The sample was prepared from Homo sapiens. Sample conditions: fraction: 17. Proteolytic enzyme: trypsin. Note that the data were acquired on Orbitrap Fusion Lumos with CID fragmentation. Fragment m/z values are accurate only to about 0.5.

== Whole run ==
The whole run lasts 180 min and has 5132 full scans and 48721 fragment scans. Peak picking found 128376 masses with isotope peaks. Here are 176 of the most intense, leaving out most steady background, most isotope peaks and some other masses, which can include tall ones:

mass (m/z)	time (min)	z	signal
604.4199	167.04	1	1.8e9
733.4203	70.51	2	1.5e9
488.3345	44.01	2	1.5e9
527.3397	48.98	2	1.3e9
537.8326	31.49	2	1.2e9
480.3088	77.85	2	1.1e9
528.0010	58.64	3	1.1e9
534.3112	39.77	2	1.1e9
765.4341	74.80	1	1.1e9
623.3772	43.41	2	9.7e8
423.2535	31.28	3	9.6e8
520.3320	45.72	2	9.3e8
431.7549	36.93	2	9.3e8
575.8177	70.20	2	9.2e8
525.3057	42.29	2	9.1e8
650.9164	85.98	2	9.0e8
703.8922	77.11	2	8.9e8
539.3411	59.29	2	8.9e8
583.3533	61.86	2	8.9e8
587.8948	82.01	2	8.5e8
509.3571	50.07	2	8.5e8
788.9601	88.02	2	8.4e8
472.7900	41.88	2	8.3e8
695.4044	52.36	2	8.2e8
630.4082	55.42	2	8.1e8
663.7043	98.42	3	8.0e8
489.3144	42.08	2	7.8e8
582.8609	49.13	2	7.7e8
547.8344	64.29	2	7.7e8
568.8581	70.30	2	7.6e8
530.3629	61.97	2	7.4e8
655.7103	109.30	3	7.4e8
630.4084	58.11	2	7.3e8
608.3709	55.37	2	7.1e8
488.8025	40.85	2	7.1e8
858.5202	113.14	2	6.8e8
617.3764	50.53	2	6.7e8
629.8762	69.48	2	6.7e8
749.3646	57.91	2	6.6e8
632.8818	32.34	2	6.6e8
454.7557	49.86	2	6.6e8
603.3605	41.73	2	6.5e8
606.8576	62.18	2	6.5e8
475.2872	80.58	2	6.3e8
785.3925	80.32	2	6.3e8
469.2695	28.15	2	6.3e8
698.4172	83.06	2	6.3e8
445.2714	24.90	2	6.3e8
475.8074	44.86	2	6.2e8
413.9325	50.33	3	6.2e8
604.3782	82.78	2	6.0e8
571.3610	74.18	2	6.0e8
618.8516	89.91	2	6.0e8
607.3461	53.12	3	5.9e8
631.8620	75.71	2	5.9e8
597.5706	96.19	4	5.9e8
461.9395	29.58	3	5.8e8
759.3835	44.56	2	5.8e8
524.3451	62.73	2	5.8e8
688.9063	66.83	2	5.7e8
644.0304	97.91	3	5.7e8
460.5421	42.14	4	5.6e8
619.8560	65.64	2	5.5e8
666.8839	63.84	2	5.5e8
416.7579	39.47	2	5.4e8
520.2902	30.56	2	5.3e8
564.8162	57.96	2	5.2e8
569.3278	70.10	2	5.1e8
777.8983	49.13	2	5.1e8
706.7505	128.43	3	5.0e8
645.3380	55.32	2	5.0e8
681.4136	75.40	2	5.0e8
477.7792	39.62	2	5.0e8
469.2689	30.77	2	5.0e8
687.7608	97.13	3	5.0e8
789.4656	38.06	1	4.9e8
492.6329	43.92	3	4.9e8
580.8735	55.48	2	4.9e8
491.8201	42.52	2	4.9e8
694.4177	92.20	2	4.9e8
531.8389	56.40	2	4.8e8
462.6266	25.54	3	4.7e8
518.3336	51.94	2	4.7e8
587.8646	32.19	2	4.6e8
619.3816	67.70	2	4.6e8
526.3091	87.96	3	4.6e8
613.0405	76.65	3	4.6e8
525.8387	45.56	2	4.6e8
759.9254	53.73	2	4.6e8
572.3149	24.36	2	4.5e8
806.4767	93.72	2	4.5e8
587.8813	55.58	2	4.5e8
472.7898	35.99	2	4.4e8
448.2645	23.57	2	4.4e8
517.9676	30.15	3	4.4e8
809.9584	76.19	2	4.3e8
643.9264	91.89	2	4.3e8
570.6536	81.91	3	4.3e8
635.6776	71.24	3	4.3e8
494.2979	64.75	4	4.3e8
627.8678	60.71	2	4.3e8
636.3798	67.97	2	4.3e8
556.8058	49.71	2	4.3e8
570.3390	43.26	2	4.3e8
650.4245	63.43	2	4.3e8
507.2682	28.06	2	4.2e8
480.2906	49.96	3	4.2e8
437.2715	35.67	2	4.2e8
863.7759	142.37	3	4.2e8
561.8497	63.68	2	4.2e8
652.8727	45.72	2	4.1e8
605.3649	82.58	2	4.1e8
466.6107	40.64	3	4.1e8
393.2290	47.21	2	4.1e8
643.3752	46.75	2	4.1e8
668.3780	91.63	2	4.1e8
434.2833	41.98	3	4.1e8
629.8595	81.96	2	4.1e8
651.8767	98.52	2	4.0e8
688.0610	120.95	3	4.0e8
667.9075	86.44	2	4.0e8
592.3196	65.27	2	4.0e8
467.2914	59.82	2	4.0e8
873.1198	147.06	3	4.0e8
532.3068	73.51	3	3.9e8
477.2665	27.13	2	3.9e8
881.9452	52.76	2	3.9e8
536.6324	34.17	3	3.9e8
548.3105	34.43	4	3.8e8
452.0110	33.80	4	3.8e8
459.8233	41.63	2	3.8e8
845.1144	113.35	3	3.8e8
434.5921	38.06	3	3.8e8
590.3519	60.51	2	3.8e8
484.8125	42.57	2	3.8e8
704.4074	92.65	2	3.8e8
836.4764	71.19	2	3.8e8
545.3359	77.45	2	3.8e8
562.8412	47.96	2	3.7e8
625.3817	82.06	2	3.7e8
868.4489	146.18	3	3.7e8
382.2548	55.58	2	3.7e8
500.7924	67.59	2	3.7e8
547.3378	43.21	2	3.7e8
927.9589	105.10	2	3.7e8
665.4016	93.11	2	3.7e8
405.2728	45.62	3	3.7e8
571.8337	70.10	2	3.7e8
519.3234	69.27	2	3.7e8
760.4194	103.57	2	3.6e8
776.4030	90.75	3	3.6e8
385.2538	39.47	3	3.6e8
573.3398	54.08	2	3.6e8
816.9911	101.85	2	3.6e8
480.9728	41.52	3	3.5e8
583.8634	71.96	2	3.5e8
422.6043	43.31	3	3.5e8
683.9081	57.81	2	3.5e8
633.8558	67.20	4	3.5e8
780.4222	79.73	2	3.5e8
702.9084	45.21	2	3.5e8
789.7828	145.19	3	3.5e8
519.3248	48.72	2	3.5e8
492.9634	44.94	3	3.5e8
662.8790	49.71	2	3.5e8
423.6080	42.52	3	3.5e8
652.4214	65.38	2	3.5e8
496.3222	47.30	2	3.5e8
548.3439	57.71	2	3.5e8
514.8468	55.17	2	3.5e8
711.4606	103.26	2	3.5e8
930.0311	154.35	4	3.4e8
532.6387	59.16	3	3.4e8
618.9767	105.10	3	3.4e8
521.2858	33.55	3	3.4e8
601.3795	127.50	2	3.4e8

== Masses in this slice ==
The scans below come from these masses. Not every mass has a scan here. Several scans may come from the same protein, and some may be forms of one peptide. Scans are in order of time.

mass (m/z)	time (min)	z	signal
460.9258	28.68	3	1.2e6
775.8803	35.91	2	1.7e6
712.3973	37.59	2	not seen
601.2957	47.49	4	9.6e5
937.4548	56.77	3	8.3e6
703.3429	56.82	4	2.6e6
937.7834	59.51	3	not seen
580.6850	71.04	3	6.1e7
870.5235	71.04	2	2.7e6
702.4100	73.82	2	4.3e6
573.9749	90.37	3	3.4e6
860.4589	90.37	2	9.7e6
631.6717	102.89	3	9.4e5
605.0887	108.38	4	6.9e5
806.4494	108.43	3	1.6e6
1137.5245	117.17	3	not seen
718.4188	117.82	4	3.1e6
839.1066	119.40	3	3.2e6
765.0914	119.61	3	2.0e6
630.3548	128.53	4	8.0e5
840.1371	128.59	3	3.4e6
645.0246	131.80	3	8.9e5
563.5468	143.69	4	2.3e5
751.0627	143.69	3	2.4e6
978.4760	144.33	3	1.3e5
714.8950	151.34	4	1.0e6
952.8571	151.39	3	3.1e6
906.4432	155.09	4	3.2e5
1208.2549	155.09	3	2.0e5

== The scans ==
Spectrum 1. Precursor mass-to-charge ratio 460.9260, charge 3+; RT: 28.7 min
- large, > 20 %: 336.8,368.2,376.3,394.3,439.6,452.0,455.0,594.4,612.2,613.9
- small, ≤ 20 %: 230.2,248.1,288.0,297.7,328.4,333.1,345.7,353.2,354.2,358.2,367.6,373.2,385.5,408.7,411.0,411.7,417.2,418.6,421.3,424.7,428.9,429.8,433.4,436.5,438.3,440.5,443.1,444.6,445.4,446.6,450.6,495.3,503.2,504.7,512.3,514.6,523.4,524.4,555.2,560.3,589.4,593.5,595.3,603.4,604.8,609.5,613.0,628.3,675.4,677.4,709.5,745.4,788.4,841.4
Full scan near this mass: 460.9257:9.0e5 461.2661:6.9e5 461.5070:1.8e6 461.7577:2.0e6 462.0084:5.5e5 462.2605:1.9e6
Top hit: (+229.16)-NRGDDAFK(+229.16) [highly likely, 90%]
Source protein: Structural maintenance of chromosomes protein 6 (SMC6, Q96SB8)
Peak labels:
297.7 y3²⁺
336.8 b4²⁺
376.3 y1
394.3 b5²⁺
429.8 b6²⁺
455.0 prec-H2O³⁺
523.4 y2
524.4 y2 isotope
594.4 y3
595.3 y3 isotope
709.5 y4

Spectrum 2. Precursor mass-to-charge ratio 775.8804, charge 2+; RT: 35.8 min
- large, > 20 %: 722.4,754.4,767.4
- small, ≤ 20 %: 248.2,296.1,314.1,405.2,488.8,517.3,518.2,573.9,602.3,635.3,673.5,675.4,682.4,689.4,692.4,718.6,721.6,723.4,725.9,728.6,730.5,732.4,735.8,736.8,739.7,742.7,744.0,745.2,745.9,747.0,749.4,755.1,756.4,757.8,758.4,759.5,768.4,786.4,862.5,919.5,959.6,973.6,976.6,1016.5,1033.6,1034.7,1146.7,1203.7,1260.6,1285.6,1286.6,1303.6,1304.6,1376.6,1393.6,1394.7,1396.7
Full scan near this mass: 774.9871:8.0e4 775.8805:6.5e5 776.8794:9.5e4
Top hit: (+229.16)-SQGC(+57.02)SREASPSR [less likely, 35%] or another sequence or form [more likely than not, 65%]
Source protein: CLIP-associating protein 2 (CLASP2, O75122), if the peptide is right
Peak labels:
517.3 y5
518.2 y5 isotope
732.4 b5-NH3
749.4 b5
1016.5 b7-H2O

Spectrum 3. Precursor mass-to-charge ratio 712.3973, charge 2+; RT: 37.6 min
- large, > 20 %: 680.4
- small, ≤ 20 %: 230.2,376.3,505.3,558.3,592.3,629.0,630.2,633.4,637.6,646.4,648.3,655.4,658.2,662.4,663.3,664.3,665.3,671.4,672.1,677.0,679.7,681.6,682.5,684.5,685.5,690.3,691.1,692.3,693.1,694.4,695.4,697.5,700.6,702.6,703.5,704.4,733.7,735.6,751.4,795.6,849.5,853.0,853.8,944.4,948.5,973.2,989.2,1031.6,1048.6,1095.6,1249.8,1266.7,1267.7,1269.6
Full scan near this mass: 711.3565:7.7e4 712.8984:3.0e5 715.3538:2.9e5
Top hit: (+229.16)-VM(+15.99)VEQSEK(+229.16) [highly likely, 90%]
Source protein: F-box DNA helicase 1 (FBH1, Q8NFZ0)
Peak labels: no assignments

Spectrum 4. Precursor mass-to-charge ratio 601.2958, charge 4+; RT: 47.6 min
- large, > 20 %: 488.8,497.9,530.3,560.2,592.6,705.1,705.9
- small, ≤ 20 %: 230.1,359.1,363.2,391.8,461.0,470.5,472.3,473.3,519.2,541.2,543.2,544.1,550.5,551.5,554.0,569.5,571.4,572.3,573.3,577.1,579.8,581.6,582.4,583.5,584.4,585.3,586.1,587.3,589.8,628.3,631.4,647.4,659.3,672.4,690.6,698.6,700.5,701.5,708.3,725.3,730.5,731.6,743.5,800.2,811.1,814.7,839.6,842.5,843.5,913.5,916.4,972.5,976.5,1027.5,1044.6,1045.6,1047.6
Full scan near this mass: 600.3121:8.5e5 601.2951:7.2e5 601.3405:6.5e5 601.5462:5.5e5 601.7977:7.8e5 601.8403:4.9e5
Top hit: (+229.16)-QC(+57.02)EAHLGHVFPDGPGPNGQR [almost certain, 99%]
Source protein: Methionine-R-sulfoxide reductase B2, mitochondrial (MSRB2, Q9Y3D2)
Peak labels:
363.2 y7²⁺
391.8 y8²⁺
470.5 b10³⁺
488.8 y10-H2O²⁺
497.9 y10²⁺
541.2 b12³⁺
560.2 b13³⁺
571.4 y5 or y11²⁺
586.1 y17³⁺
592.6 b14³⁺
628.3 y6
631.4 b9²⁺
647.4 b3
705.1 b10²⁺
708.3 y7-NH3
725.3 y7
743.5 b19³⁺
811.1 b12²⁺
839.6 b13²⁺
916.4 b15²⁺
976.5 y10-H2O

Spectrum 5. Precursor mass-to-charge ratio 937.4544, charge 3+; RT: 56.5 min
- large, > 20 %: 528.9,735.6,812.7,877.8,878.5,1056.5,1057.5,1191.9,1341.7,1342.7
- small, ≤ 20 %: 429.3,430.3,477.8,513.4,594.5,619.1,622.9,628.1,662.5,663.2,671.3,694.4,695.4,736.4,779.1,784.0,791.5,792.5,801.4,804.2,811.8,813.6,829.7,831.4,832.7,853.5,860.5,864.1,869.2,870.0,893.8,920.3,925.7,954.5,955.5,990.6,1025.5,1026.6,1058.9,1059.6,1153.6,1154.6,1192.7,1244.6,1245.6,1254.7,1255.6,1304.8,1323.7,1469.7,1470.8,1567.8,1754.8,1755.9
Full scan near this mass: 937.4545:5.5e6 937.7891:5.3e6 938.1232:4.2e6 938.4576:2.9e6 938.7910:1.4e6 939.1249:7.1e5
Top hit: (+229.16)-QQAAYYAQTSPQGMPQHPPAPQGQ [almost certain, 99%]
Source protein: Far upstream element-binding protein 1 (FUBP1, Q96AE4)
Peak labels:
429.3 y4
430.3 y4 isotope
477.8 b6²⁺
528.9 y10²⁺
594.5 y11²⁺
622.9 y12²⁺
694.4 y7
695.4 y7 isotope
735.6 y14²⁺
779.1 y15²⁺
784.0 b12²⁺
791.5 b5
792.5 b5 isotope
812.7 b13²⁺
831.4 y8
877.8 b14²⁺
954.5 b6
955.5 b6 isotope
990.6 b16²⁺
1025.5 b7
1026.6 b7 isotope
1056.5 y10
1057.5 y10 isotope
1058.9 b17²⁺
1153.6 b8
1154.6 b8 isotope
1191.9 b20²⁺
1244.6 y12
1254.7 b9
1255.6 b9 isotope
1341.7 b10
1342.7 b10 isotope
1469.7 y14
1470.8 y14 isotope
1754.8 b14

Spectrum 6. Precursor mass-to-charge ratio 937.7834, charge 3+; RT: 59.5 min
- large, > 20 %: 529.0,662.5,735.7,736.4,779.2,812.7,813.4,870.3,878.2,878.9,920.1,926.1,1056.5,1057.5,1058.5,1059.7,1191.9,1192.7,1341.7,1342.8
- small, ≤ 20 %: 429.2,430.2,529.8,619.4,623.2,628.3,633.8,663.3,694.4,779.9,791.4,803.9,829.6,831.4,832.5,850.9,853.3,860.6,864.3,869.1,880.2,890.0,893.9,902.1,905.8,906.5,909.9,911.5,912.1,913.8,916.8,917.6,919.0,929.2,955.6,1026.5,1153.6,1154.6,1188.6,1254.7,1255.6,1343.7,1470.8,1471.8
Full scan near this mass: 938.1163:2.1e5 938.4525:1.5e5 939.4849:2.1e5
Top hit: (+229.16)-QQAAYYAQTSPQGMPQ(+0.98)HPPAPQGQ [about even, 50%] or (+229.16)-Q(+0.98)QAAYYAQTSPQGMPQHPPAPQGQ [less likely, 20%] or (+229.16)-QQAAYYAQTSPQ(+0.98)GMPQHPPAPQGQ [less likely, 15%] or (+229.16)-QQAAYYAQ(+0.98)TSPQGMPQHPPAPQGQ [less likely, 5%]
Positional isomers that this scan does not fully resolve.
Source protein: Far upstream element-binding protein 1 (FUBP1, Q96AE4)
Peak labels for the first candidate:
429.2 y4
623.2 y12²⁺
628.3 b4
694.4 y7
735.7 y14²⁺
791.4 b5
812.7 b13²⁺
813.4 y8-H2O
831.4 y8
869.1 b14-H2O²⁺
878.2 b14²⁺
893.9 y17²⁺
917.6 b15-H2O²⁺
1057.5 y10
1058.5 y10 isotope
1153.6 b8
1154.6 y22-H2O²⁺
1188.6 y11
1191.9 b20²⁺
1254.7 b9
1255.6 b9 isotope
1341.7 b10
1342.8 b10 isotope
1470.8 y14
1471.8 y14 isotope

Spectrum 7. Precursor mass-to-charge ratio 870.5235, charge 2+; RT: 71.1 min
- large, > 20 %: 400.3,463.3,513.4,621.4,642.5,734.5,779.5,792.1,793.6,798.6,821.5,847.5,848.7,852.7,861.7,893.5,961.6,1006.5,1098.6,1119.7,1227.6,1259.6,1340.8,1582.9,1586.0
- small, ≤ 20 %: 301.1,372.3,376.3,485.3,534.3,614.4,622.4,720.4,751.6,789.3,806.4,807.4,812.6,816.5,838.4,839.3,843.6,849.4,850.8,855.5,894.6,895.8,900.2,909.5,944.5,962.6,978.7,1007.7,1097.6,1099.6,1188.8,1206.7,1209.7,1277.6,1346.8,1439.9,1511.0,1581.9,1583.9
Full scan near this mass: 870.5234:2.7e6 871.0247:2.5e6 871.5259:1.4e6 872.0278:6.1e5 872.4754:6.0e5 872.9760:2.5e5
Top hit: (+229.16)-AVIEHNLLSASK(+229.16) [almost certain, 99%]
Source protein: COP9 signalosome complex subunit 4 (COPS4, Q9BT78)
Peak labels:
301.1 b1
372.3 a2
376.3 y1
400.3 b2
463.3 y2
485.3 a3
513.4 b3
534.3 y3
614.4 a4 or y9²⁺
621.4 y4
622.4 y4 isotope
642.5 b4
720.4 y11²⁺
734.5 y5
751.6 a5
779.5 b5
847.5 y6
861.7 prec-H2O²⁺
893.5 b6
894.6 b6 isotope
944.5 y7-NH3
961.6 y7
962.6 y7 isotope
978.7 a7
1006.5 b7
1007.7 b7 isotope
1098.6 y8
1099.6 y8 isotope
1119.7 b8
1188.8 b9-H2O
1206.7 b9
1209.7 y9-H2O
1227.6 y9
1277.6 b10
1340.8 y10
1346.8 b11-H2O
1439.9 y11

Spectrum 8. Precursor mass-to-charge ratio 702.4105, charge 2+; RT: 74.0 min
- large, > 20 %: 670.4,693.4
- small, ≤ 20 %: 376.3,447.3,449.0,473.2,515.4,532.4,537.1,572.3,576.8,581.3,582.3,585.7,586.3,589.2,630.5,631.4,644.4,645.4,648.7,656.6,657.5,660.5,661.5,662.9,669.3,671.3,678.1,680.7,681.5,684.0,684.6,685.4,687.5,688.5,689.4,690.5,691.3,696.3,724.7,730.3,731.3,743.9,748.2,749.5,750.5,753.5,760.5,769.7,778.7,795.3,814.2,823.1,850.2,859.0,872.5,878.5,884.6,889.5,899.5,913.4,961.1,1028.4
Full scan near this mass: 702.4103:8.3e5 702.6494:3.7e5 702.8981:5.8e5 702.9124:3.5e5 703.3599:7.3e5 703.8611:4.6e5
Top hit: (+229.16)-GLDELDGVK(+229.16) [about even, 60%] or another sequence or form [about even, 40%]
Source protein: Protein PRR14L (PRR14L, Q5THK1), if the peptide is right
Peak labels:
376.3 y1
515.4 b3 or y3-NH3
532.4 y3
644.4 b4
693.4 prec-H2O²⁺
760.5 y5
872.5 b6
889.5 y6

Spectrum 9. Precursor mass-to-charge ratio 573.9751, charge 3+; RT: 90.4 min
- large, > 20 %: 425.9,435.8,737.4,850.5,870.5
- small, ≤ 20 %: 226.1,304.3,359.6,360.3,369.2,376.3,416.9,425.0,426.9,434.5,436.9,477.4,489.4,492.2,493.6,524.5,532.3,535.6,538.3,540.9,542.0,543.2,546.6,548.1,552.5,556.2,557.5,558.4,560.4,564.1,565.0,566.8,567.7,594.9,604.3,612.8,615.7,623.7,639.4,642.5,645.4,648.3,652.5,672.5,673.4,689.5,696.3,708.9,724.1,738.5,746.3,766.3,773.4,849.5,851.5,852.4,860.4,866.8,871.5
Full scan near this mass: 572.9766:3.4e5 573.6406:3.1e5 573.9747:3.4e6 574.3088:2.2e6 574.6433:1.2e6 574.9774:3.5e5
Top hit: (+229.16)-EGYSALPQLDIER [almost certain, 99%]
Source protein: Serine--tRNA ligase, mitochondrial (SARS2, Q9NP81)
Peak labels:
360.3 b5-H2O²⁺
425.9 b6²⁺
435.8 y7²⁺
492.2 y8²⁺
532.3 y4
538.3 b8²⁺
594.9 b9²⁺
645.4 y5
652.5 b10²⁺
708.9 b11²⁺
737.4 b5
738.5 b5 isotope
850.5 b6
851.5 b6 isotope
870.5 y7
871.5 y7 isotope

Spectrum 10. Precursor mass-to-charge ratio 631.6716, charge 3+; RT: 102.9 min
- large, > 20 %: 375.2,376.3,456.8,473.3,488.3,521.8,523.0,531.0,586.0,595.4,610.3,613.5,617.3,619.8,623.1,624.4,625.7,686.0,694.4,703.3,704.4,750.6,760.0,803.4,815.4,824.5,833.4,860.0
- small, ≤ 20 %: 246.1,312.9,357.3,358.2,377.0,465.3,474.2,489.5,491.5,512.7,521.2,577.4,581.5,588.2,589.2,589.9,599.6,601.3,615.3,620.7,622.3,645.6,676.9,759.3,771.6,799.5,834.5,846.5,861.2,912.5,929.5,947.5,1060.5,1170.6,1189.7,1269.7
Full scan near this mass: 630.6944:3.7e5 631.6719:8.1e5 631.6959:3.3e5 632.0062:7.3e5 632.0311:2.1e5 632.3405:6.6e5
Top hit: (+229.16)-LSVSTETLESELEAR [almost certain, 99%]
Source protein: Leucine-rich repeat-containing protein 58 (LRRC58, Q96CX6)
Peak labels:
246.1 y2
357.3 y3-H2O
358.2 y3-NH3
375.2 y3
488.3 y4
521.8 b8-H2O²⁺
531.0 b8²⁺
589.2 y10²⁺
595.4 b9²⁺
617.3 y5
625.7 prec-H2O³⁺
694.4 b11-H2O²⁺
703.3 b11²⁺
704.4 y6
760.0 b12²⁺
815.4 y7-H2O or b13-H2O²⁺
824.5 b13²⁺
833.4 y7
834.5 y7 isotope
846.5 b6
860.0 b14²⁺
929.5 b7-H2O or y8-NH3
947.5 b7
1060.5 b8
1189.7 b9

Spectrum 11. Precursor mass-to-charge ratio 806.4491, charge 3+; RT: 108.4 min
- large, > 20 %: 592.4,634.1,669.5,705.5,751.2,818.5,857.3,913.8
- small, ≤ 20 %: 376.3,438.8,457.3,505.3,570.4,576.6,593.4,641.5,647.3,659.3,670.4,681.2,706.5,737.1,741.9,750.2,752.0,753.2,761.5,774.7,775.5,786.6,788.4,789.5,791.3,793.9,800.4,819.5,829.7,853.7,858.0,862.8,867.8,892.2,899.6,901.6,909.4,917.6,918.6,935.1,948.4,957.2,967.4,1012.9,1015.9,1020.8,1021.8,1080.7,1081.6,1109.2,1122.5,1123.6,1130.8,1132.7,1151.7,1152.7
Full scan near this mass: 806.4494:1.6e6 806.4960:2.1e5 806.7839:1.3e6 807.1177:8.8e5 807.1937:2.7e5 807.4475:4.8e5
Top hit: (+229.16)-K(+229.16)C(+57.02)EFQDAYVLLSEK(+229.16) [almost certain, 99%]
Source protein: 60 kDa heat shock protein, mitochondrial (HSPD1, P10809)
Peak labels:
376.3 y1
438.8 b3²⁺
505.3 y2
592.4 y3
593.4 y3 isotope
634.1 y9²⁺ or b6²⁺
669.5 b7²⁺
705.5 y4
706.5 y4 isotope
751.2 b8²⁺
818.5 y5
819.5 y5 isotope
857.3 b10²⁺
899.6 y6-H2O
913.8 b11²⁺
917.6 y6
918.6 y6 isotope
957.2 b12²⁺
1021.8 b13²⁺
1080.7 y7
1081.6 y7 isotope
1151.7 b5 or y8

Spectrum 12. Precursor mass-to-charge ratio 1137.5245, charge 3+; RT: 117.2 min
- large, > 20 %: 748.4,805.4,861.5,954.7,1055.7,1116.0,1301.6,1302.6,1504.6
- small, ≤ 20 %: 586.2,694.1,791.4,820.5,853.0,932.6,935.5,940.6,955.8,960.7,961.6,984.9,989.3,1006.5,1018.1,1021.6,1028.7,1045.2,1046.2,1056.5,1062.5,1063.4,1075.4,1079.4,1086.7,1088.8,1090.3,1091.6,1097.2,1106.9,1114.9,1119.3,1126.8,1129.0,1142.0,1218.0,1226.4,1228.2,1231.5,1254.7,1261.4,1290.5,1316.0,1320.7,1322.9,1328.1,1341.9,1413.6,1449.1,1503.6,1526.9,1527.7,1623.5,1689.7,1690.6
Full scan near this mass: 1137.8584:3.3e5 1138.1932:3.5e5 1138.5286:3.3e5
Top hit: (+229.16)-QEVPHDGPMC(+57.02)DLLWSDPEDTTGWGVSPR [highly likely, 90%]
Source protein: Serine/threonine-protein phosphatase 4 catalytic subunit (PPP4C, P60510)
Peak labels:
586.2 b3
748.4 b11²⁺
820.5 b5
861.5 b13²⁺
935.5 b6
954.7 b14²⁺
960.7 y9
961.6 y9 isotope
1055.7 b16²⁺
1075.4 y10
1226.4 b19²⁺
1301.6 y12
1302.6 y12 isotope
1449.1 b23²⁺
1503.6 y14
1504.6 y14 isotope
1526.9 b25²⁺ or y27²⁺
1689.7 y15

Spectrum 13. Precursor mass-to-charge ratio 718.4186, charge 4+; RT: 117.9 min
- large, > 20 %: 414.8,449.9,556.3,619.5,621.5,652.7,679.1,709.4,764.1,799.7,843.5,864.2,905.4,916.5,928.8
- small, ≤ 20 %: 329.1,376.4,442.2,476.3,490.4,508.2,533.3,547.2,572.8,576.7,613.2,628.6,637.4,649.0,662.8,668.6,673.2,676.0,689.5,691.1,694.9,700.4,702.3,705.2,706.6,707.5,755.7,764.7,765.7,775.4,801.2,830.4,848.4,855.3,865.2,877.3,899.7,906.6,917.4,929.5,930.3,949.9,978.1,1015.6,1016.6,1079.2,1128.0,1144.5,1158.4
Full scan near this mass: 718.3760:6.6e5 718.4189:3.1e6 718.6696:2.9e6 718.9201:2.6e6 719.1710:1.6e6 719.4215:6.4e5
Top hit: (+229.16)-VLNTGSDVEEAVADALK(+229.16)K(+229.16)PAR [almost certain, 99%]
Source protein: CLIP-associating protein 2 (CLASP2, O75122)
Peak labels:
442.2 b2
556.3 b3
619.5 y13³⁺
621.5 y7²⁺
637.4 b10²⁺
652.7 y14³⁺
679.1 y8²⁺
700.4 y4
764.1 y10²⁺
799.7 y11²⁺
801.2 b6
843.5 b18³⁺
848.4 y20³⁺
864.2 y12²⁺
916.5 b7
917.4 b7 isotope
928.8 y13²⁺
978.1 y14²⁺
1015.6 b8
1016.6 b8 isotope
1079.2 y16²⁺
1144.5 b9
1158.4 y18²⁺

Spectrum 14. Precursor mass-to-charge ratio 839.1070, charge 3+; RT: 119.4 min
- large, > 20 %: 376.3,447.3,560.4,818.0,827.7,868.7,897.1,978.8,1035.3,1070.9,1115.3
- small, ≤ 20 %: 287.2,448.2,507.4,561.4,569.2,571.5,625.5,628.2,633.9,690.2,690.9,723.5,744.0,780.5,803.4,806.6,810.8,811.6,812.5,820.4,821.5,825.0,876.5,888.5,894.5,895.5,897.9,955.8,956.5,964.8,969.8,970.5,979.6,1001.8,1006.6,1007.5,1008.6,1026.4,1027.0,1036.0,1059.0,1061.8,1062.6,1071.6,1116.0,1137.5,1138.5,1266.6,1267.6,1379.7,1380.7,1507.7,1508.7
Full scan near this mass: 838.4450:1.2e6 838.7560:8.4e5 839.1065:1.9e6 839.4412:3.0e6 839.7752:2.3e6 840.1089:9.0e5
Top hit: (+229.16)-LYEANWMELQNNGYIAK(+229.16) [almost certain, 99%]
Source protein: General transcription and DNA repair factor IIH helicase/translocase subunit XPB (ERCC3, P19447)
Peak labels:
376.3 y1
447.3 y2
448.2 y2 isotope
560.4 y3
561.4 y3 isotope
625.5 y9²⁺
633.9 b8²⁺
690.2 b9²⁺ or y10²⁺
723.5 y4
780.5 y5
803.4 b5-NH3
811.6 b11²⁺
820.4 b5
868.7 b12²⁺
876.5 y6-H2O
894.5 y6
895.5 y6 isotope
897.1 b13²⁺
978.8 b14²⁺
1006.6 b6
1007.5 b6 isotope
1008.6 y7
1035.3 b15²⁺
1070.9 b16²⁺
1137.5 b7
1138.5 b7 isotope
1266.6 b8
1267.6 b8 isotope
1379.7 b9
1380.7 b9 isotope
1507.7 b10
1508.7 b10 isotope

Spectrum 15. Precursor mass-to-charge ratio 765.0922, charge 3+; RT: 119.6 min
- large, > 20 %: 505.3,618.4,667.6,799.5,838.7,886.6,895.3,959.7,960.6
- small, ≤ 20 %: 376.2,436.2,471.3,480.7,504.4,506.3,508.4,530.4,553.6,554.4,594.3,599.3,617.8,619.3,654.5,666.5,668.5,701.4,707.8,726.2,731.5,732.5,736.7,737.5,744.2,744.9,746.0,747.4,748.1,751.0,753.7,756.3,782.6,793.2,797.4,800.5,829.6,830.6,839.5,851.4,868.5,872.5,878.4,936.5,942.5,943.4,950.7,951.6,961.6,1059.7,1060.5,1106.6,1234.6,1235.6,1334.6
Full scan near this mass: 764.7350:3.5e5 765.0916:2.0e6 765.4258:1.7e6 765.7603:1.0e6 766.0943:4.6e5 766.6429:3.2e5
Top hit: (+229.16)-QIQSLC(+57.02)FQVNN(+0.98)LLEK(+229.16) [about even, 50%] or (+229.16)-QIQSLC(+57.02)FQVN(+0.98)NLLEK(+229.16) [about even, 45%]
Positional isomers that this scan does not fully resolve.
Source protein: COP9 signalosome complex subunit 4 (COPS4, Q9BT78)
Peak labels for the first candidate:
376.2 y1
471.3 b2
480.7 y6²⁺ or b6²⁺
505.3 y2
506.3 y2 isotope
530.4 y7²⁺
594.3 y8²⁺
599.3 b3
617.8 b8²⁺
618.4 y3
619.3 y3 isotope
667.6 b9²⁺
731.5 y4
748.1 y10²⁺
799.5 b5
800.5 b5 isotope
829.6 b12-H2O²⁺
838.7 b12²⁺
895.3 b13²⁺
942.5 b6-NH3 or y6-H2O
950.7 b14-H2O²⁺
960.6 y6
961.6 y6 isotope
1059.7 y7
1060.5 y7 isotope
1106.6 b7
1234.6 b8

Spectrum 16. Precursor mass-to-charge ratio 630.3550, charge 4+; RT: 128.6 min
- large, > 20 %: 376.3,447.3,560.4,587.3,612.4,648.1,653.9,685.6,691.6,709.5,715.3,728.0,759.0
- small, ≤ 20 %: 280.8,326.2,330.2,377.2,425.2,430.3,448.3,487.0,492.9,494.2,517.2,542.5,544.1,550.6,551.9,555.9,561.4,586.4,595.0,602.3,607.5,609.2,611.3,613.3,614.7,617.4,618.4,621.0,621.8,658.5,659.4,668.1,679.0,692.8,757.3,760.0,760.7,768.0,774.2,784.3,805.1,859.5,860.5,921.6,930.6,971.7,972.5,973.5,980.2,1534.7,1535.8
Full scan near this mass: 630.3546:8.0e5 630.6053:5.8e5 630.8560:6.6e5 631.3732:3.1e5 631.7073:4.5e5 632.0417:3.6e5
Top hit: (+229.16)-TWGADVINM(+15.99)TTVPEVVLAK(+229.16) [almost certain, 99%]
Source protein: S-methyl-5'-thioadenosine phosphorylase (MTAP, Q13126)
Peak labels:
280.8 y3²⁺
330.2 y4²⁺
376.3 y1
377.2 y1 isotope
447.3 y2
448.3 y2 isotope
487.0 b7²⁺
492.9 y7²⁺
517.2 b2
560.4 y3
561.4 y3 isotope
617.4 b9²⁺ or a4
668.1 b10²⁺
709.5 b11-H2O²⁺
759.0 b12-H2O²⁺
768.0 b12²⁺
774.2 y12²⁺
859.5 b6
921.6 b15-H2O²⁺
930.6 b15²⁺
972.5 b7
973.5 b7 isotope
980.2 b16²⁺
1534.7 b12
1535.8 b12 isotope

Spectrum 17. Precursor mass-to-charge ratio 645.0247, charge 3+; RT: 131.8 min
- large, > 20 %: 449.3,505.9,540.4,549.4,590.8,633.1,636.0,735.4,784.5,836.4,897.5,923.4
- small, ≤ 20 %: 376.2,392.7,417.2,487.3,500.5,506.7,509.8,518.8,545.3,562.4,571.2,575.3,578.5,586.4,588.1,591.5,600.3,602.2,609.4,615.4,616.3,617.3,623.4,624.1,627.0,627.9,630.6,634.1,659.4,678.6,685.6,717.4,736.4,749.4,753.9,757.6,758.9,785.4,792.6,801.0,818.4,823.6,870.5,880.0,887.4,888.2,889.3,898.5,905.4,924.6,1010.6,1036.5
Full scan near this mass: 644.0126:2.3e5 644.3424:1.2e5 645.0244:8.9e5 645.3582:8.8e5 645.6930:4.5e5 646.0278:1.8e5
Top hit: (+229.16)-SADLPAIISTW(+3.99)QELR [highly likely, 90%]
Source protein: Serine--tRNA ligase, mitochondrial (SARS2, Q9NP81)
Peak labels:
417.2 y3
449.3 b7²⁺
505.9 b8²⁺
518.8 y8²⁺
540.4 b9-H2O²⁺
545.3 y4
549.4 b9²⁺
575.3 y9²⁺
590.8 b10-H2O²⁺
616.3 b4
617.3 b4 isotope
659.4 y11²⁺
717.4 y5-H2O
735.4 y5
736.4 y5 isotope
784.5 b6
785.4 b6 isotope
818.4 y6-H2O
823.6 b13²⁺
836.4 y6
880.0 b14²⁺
897.5 b7
898.5 b7 isotope
905.4 y7-H2O
923.4 y7
924.6 y7 isotope
1010.6 b8
1036.5 y8

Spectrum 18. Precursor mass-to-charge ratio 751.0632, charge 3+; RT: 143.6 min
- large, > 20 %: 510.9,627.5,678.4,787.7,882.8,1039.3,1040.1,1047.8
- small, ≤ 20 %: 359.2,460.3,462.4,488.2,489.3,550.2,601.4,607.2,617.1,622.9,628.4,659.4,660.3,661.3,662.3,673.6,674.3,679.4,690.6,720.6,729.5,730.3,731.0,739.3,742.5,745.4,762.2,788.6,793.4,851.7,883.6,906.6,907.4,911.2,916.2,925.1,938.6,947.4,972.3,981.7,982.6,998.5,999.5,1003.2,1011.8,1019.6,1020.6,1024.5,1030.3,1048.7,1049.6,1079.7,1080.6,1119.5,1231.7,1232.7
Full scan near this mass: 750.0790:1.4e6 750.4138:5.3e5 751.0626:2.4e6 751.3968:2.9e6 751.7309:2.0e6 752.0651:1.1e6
Top hit: (+229.16)-EEIQPGDIVIIDQFIDR with a sodium ion in place of a proton (+21.982 Da) (unlocalised) [highly likely, 90%]
Source protein: S-methyl-5'-thioadenosine phosphorylase (MTAP, Q13126)
Peak labels:
359.2 b1
460.3 a2
488.2 b2
489.3 b2 isotope
550.2 y4
601.4 b3
661.3 y5-NH3
662.3 y5-NH3 isotope
678.4 y5
679.4 y5 isotope
729.5 b4
787.7 b12²⁺
793.4 y6
882.8 y15²⁺
906.6 y7
925.1 b14²⁺
947.4 y16²⁺
981.7 b15²⁺
1019.6 y8
1020.6 b7
1039.3 b16²⁺
1231.7 y10

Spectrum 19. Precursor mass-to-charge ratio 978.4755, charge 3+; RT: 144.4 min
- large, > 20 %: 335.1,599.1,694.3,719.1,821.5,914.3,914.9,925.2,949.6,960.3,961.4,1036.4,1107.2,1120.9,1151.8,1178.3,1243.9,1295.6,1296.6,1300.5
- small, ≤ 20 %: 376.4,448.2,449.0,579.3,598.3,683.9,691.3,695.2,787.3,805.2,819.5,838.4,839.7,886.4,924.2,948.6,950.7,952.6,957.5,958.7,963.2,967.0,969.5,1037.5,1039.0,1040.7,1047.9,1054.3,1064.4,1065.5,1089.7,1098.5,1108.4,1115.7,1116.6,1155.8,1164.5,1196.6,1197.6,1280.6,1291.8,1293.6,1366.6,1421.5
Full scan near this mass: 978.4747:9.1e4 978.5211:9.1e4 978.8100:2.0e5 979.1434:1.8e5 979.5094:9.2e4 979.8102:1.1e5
Top hit: (+229.16)-GAGYLFGSDVVAQFNAANDIDMIC(+57.02)R [almost certain, 99%]
Source protein: Serine/threonine-protein phosphatase 4 catalytic subunit (PPP4C, P60510)
Peak labels:
335.1 y2
448.2 y3
579.3 y4
683.9 b12²⁺
691.3 b5
694.3 y5
695.2 y5 isotope
821.5 b14²⁺
838.4 b6
914.3 b16²⁺
949.6 b17²⁺
1036.4 y8
1037.5 y8 isotope
1107.2 y9
1108.4 y9 isotope
1196.6 b10
1197.6 b10 isotope
1243.9 b22²⁺
1295.6 b11
1296.6 b11 isotope
1300.5 b23²⁺
1366.6 b12

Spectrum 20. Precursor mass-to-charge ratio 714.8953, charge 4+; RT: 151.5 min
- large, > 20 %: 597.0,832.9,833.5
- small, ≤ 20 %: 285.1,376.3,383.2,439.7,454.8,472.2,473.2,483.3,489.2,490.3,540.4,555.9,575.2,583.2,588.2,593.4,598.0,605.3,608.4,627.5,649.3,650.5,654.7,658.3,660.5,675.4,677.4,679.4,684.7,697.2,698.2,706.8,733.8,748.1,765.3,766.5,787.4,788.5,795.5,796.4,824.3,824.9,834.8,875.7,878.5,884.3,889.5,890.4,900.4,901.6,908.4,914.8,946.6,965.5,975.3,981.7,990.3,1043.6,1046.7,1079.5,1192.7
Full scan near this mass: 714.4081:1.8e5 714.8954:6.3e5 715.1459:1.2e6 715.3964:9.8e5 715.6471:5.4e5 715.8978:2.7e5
Top hit: (+229.16)-EIPPELGNLPSLNYLVLC(+57.02)DNK(+229.16) [almost certain, 99%]
Source protein: Leucine-rich repeat-containing protein 58 (LRRC58, Q96CX6)
Peak labels:
376.3 y1
383.2 y4²⁺
439.7 y5²⁺
454.8 b6²⁺
489.2 y6²⁺
490.3 y2
597.0 b9²⁺
605.3 y3
765.3 y4
766.5 y4 isotope
795.5 b5
796.4 b5 isotope
824.3 y12-H2O²⁺ or y12-NH3²⁺
832.9 y12²⁺
878.5 y5
889.5 y13²⁺
908.4 b6
946.6 y14²⁺
965.5 b7
1046.7 b17²⁺
1079.5 b8
1192.7 b9

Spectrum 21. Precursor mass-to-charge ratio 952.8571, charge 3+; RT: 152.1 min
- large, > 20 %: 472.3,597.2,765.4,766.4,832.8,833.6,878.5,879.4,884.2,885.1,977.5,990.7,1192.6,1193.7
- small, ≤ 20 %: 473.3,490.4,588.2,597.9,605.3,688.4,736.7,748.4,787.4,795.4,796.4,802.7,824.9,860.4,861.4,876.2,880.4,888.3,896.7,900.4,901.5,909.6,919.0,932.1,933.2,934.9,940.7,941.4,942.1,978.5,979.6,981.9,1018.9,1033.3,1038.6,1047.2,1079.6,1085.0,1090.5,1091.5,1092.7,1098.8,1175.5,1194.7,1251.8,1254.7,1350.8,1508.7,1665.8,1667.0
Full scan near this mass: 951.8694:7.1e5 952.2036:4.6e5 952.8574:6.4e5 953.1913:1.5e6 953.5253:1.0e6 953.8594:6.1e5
Same neutral mass as scan 20, at another charge. Shared peaks include that scan's b5, b8, b9, y2, y3, y4, y5 and y12²⁺.
Top hit: (+229.16)-EIPPELGNLPSLNYLVLC(+57.02)DNK(+229.16) [almost certain, 99%]
Source protein: Leucine-rich repeat-containing protein 58 (LRRC58, Q96CX6)
Peak labels:
472.3 b2
490.4 y2
605.3 y3
736.7 b12-H2O²⁺
748.4 y4-NH3
765.4 y4
766.4 y4 isotope
795.4 b5
832.8 y12²⁺
860.4 y5-H2O
861.4 y5-NH3
878.5 y5
879.4 y5 isotope
884.2 b14²⁺
940.7 b15²⁺
977.5 y6
978.5 y6 isotope
1079.6 b8
1090.5 y7
1091.5 y7 isotope
1192.6 b9
1193.7 b9 isotope
1350.8 y9-NH3

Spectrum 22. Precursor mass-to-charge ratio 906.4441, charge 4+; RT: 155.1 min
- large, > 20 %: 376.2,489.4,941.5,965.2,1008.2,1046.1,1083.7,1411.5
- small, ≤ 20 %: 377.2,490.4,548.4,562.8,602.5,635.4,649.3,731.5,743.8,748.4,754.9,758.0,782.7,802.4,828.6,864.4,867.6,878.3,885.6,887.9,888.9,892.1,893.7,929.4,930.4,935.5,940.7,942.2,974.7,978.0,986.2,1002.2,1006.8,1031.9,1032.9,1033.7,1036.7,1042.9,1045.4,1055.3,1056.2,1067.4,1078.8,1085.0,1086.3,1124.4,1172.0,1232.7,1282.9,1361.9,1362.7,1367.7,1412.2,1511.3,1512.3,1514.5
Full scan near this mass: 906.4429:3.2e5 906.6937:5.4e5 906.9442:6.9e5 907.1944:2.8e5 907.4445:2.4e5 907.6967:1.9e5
Top hit: (+229.16)-EAMFDDDADQFPDDLSLDHSDLVAELLK(+229.16) [highly likely, 90%]
Source protein: CLIP-associating protein 2 (CLASP2, O75122)
Peak labels:
376.2 y1
377.2 y1 isotope
489.4 y2
490.4 y2 isotope
602.5 y3
731.5 y4
978.0 b15²⁺
1006.8 y16²⁺
1046.1 y17-H2O²⁺
1055.3 y17²⁺
1124.4 b8
1361.9 b22²⁺
1367.7 b10
1411.5 b23²⁺
1511.3 b25²⁺
1514.5 b11

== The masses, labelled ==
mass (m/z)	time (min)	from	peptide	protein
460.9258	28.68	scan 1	(+229.16)-NRGDDAFK(+229.16)	SMC6
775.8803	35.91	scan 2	(+229.16)-SQGC(+57.02)SREASPSR (only a guess)	CLASP2, if the peptide is right
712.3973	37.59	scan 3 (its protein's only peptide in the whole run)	(+229.16)-VM(+15.99)VEQSEK(+229.16)	FBH1 (rests on one peptide)
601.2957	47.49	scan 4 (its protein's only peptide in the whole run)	(+229.16)-QC(+57.02)EAHLGHVFPDGPGPNGQR	MSRB2 (rests on one peptide)
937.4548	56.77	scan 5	(+229.16)-QQAAYYAQTSPQGMPQHPPAPQGQ	FUBP1
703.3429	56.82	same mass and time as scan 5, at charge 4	(+229.16)-QQAAYYAQTSPQGMPQHPPAPQGQ	FUBP1
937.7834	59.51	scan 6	(+229.16)-QQAAYYAQTSPQGMPQ(+0.98)HPPAPQGQ (site uncertain)	FUBP1
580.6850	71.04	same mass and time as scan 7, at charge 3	(+229.16)-AVIEHNLLSASK(+229.16)	COPS4
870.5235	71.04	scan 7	(+229.16)-AVIEHNLLSASK(+229.16)	COPS4
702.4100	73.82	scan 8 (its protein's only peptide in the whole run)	(+229.16)-GLDELDGVK(+229.16) (uncertain)	PRR14L, if the peptide is right (rests on one peptide)
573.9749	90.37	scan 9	(+229.16)-EGYSALPQLDIER	SARS2
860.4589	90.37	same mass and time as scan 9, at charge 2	(+229.16)-EGYSALPQLDIER	SARS2
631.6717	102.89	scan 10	(+229.16)-LSVSTETLESELEAR	LRRC58
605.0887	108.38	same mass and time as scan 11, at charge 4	(+229.16)-K(+229.16)C(+57.02)EFQDAYVLLSEK(+229.16)	HSPD1
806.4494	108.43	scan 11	(+229.16)-K(+229.16)C(+57.02)EFQDAYVLLSEK(+229.16)	HSPD1
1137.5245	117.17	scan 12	(+229.16)-QEVPHDGPMC(+57.02)DLLWSDPEDTTGWGVSPR	PPP4C
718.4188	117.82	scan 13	(+229.16)-VLNTGSDVEEAVADALK(+229.16)K(+229.16)PAR	CLASP2
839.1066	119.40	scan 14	(+229.16)-LYEANWMELQNNGYIAK(+229.16)	ERCC3
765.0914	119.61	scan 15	(+229.16)-QIQSLC(+57.02)FQVNN(+0.98)LLEK(+229.16) (site uncertain)	COPS4
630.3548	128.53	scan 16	(+229.16)-TWGADVINM(+15.99)TTVPEVVLAK(+229.16)	MTAP
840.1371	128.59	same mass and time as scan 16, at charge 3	(+229.16)-TWGADVINM(+15.99)TTVPEVVLAK(+229.16)	MTAP
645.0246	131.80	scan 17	(+229.16)-SADLPAIISTW(+3.99)QELR	SARS2
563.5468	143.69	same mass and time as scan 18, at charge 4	(+229.16)-EEIQPGDIVIIDQFIDR with a sodium ion in place of a proton (+21.982 Da); the site is not settled	MTAP
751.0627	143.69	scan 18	(+229.16)-EEIQPGDIVIIDQFIDR with a sodium ion in place of a proton (+21.982 Da) (unlocalised)	MTAP
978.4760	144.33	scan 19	(+229.16)-GAGYLFGSDVVAQFNAANDIDMIC(+57.02)R	PPP4C
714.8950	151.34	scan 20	(+229.16)-EIPPELGNLPSLNYLVLC(+57.02)DNK(+229.16)	LRRC58
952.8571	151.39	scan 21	(+229.16)-EIPPELGNLPSLNYLVLC(+57.02)DNK(+229.16)	LRRC58
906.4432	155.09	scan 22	(+229.16)-EAMFDDDADQFPDDLSLDHSDLVAELLK(+229.16)	CLASP2
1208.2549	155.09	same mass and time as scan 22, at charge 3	(+229.16)-EAMFDDDADQFPDDLSLDHSDLVAELLK(+229.16)	CLASP2

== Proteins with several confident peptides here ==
- Scans 7 and 15: 2 peptides of COP9 signalosome complex subunit 4 (COPS4, Q9BT78). These scans cover residues 303-314 and 373-387 of its 406 residues.
- Scans 9 and 17: 2 peptides of Serine--tRNA ligase, mitochondrial (SARS2, Q9NP81). These scans cover residues 50-62 and 83-97 of its 518 residues.
- Scans 10, 20 and 21: 2 peptides of Leucine-rich repeat-containing protein 58 (LRRC58, Q96CX6). These scans cover residues 21-35 and 180-200 of its 371 residues.
- Scans 12 and 19: 2 peptides of Serine/threonine-protein phosphatase 4 catalytic subunit (PPP4C, P60510). These scans cover residues 184-236 of its 307 residues.
- Scans 13 and 22: 2 peptides of CLIP-associating protein 2 (CLASP2, O75122). These scans cover residues 591-611 and 1038-1065 of its 1294 residues. Scan 2 may belong here too.
- Scans 16 and 18: 2 peptides of S-methyl-5'-thioadenosine phosphorylase (MTAP, Q13126). These scans cover residues 100-116 and 188-206 of its 283 residues.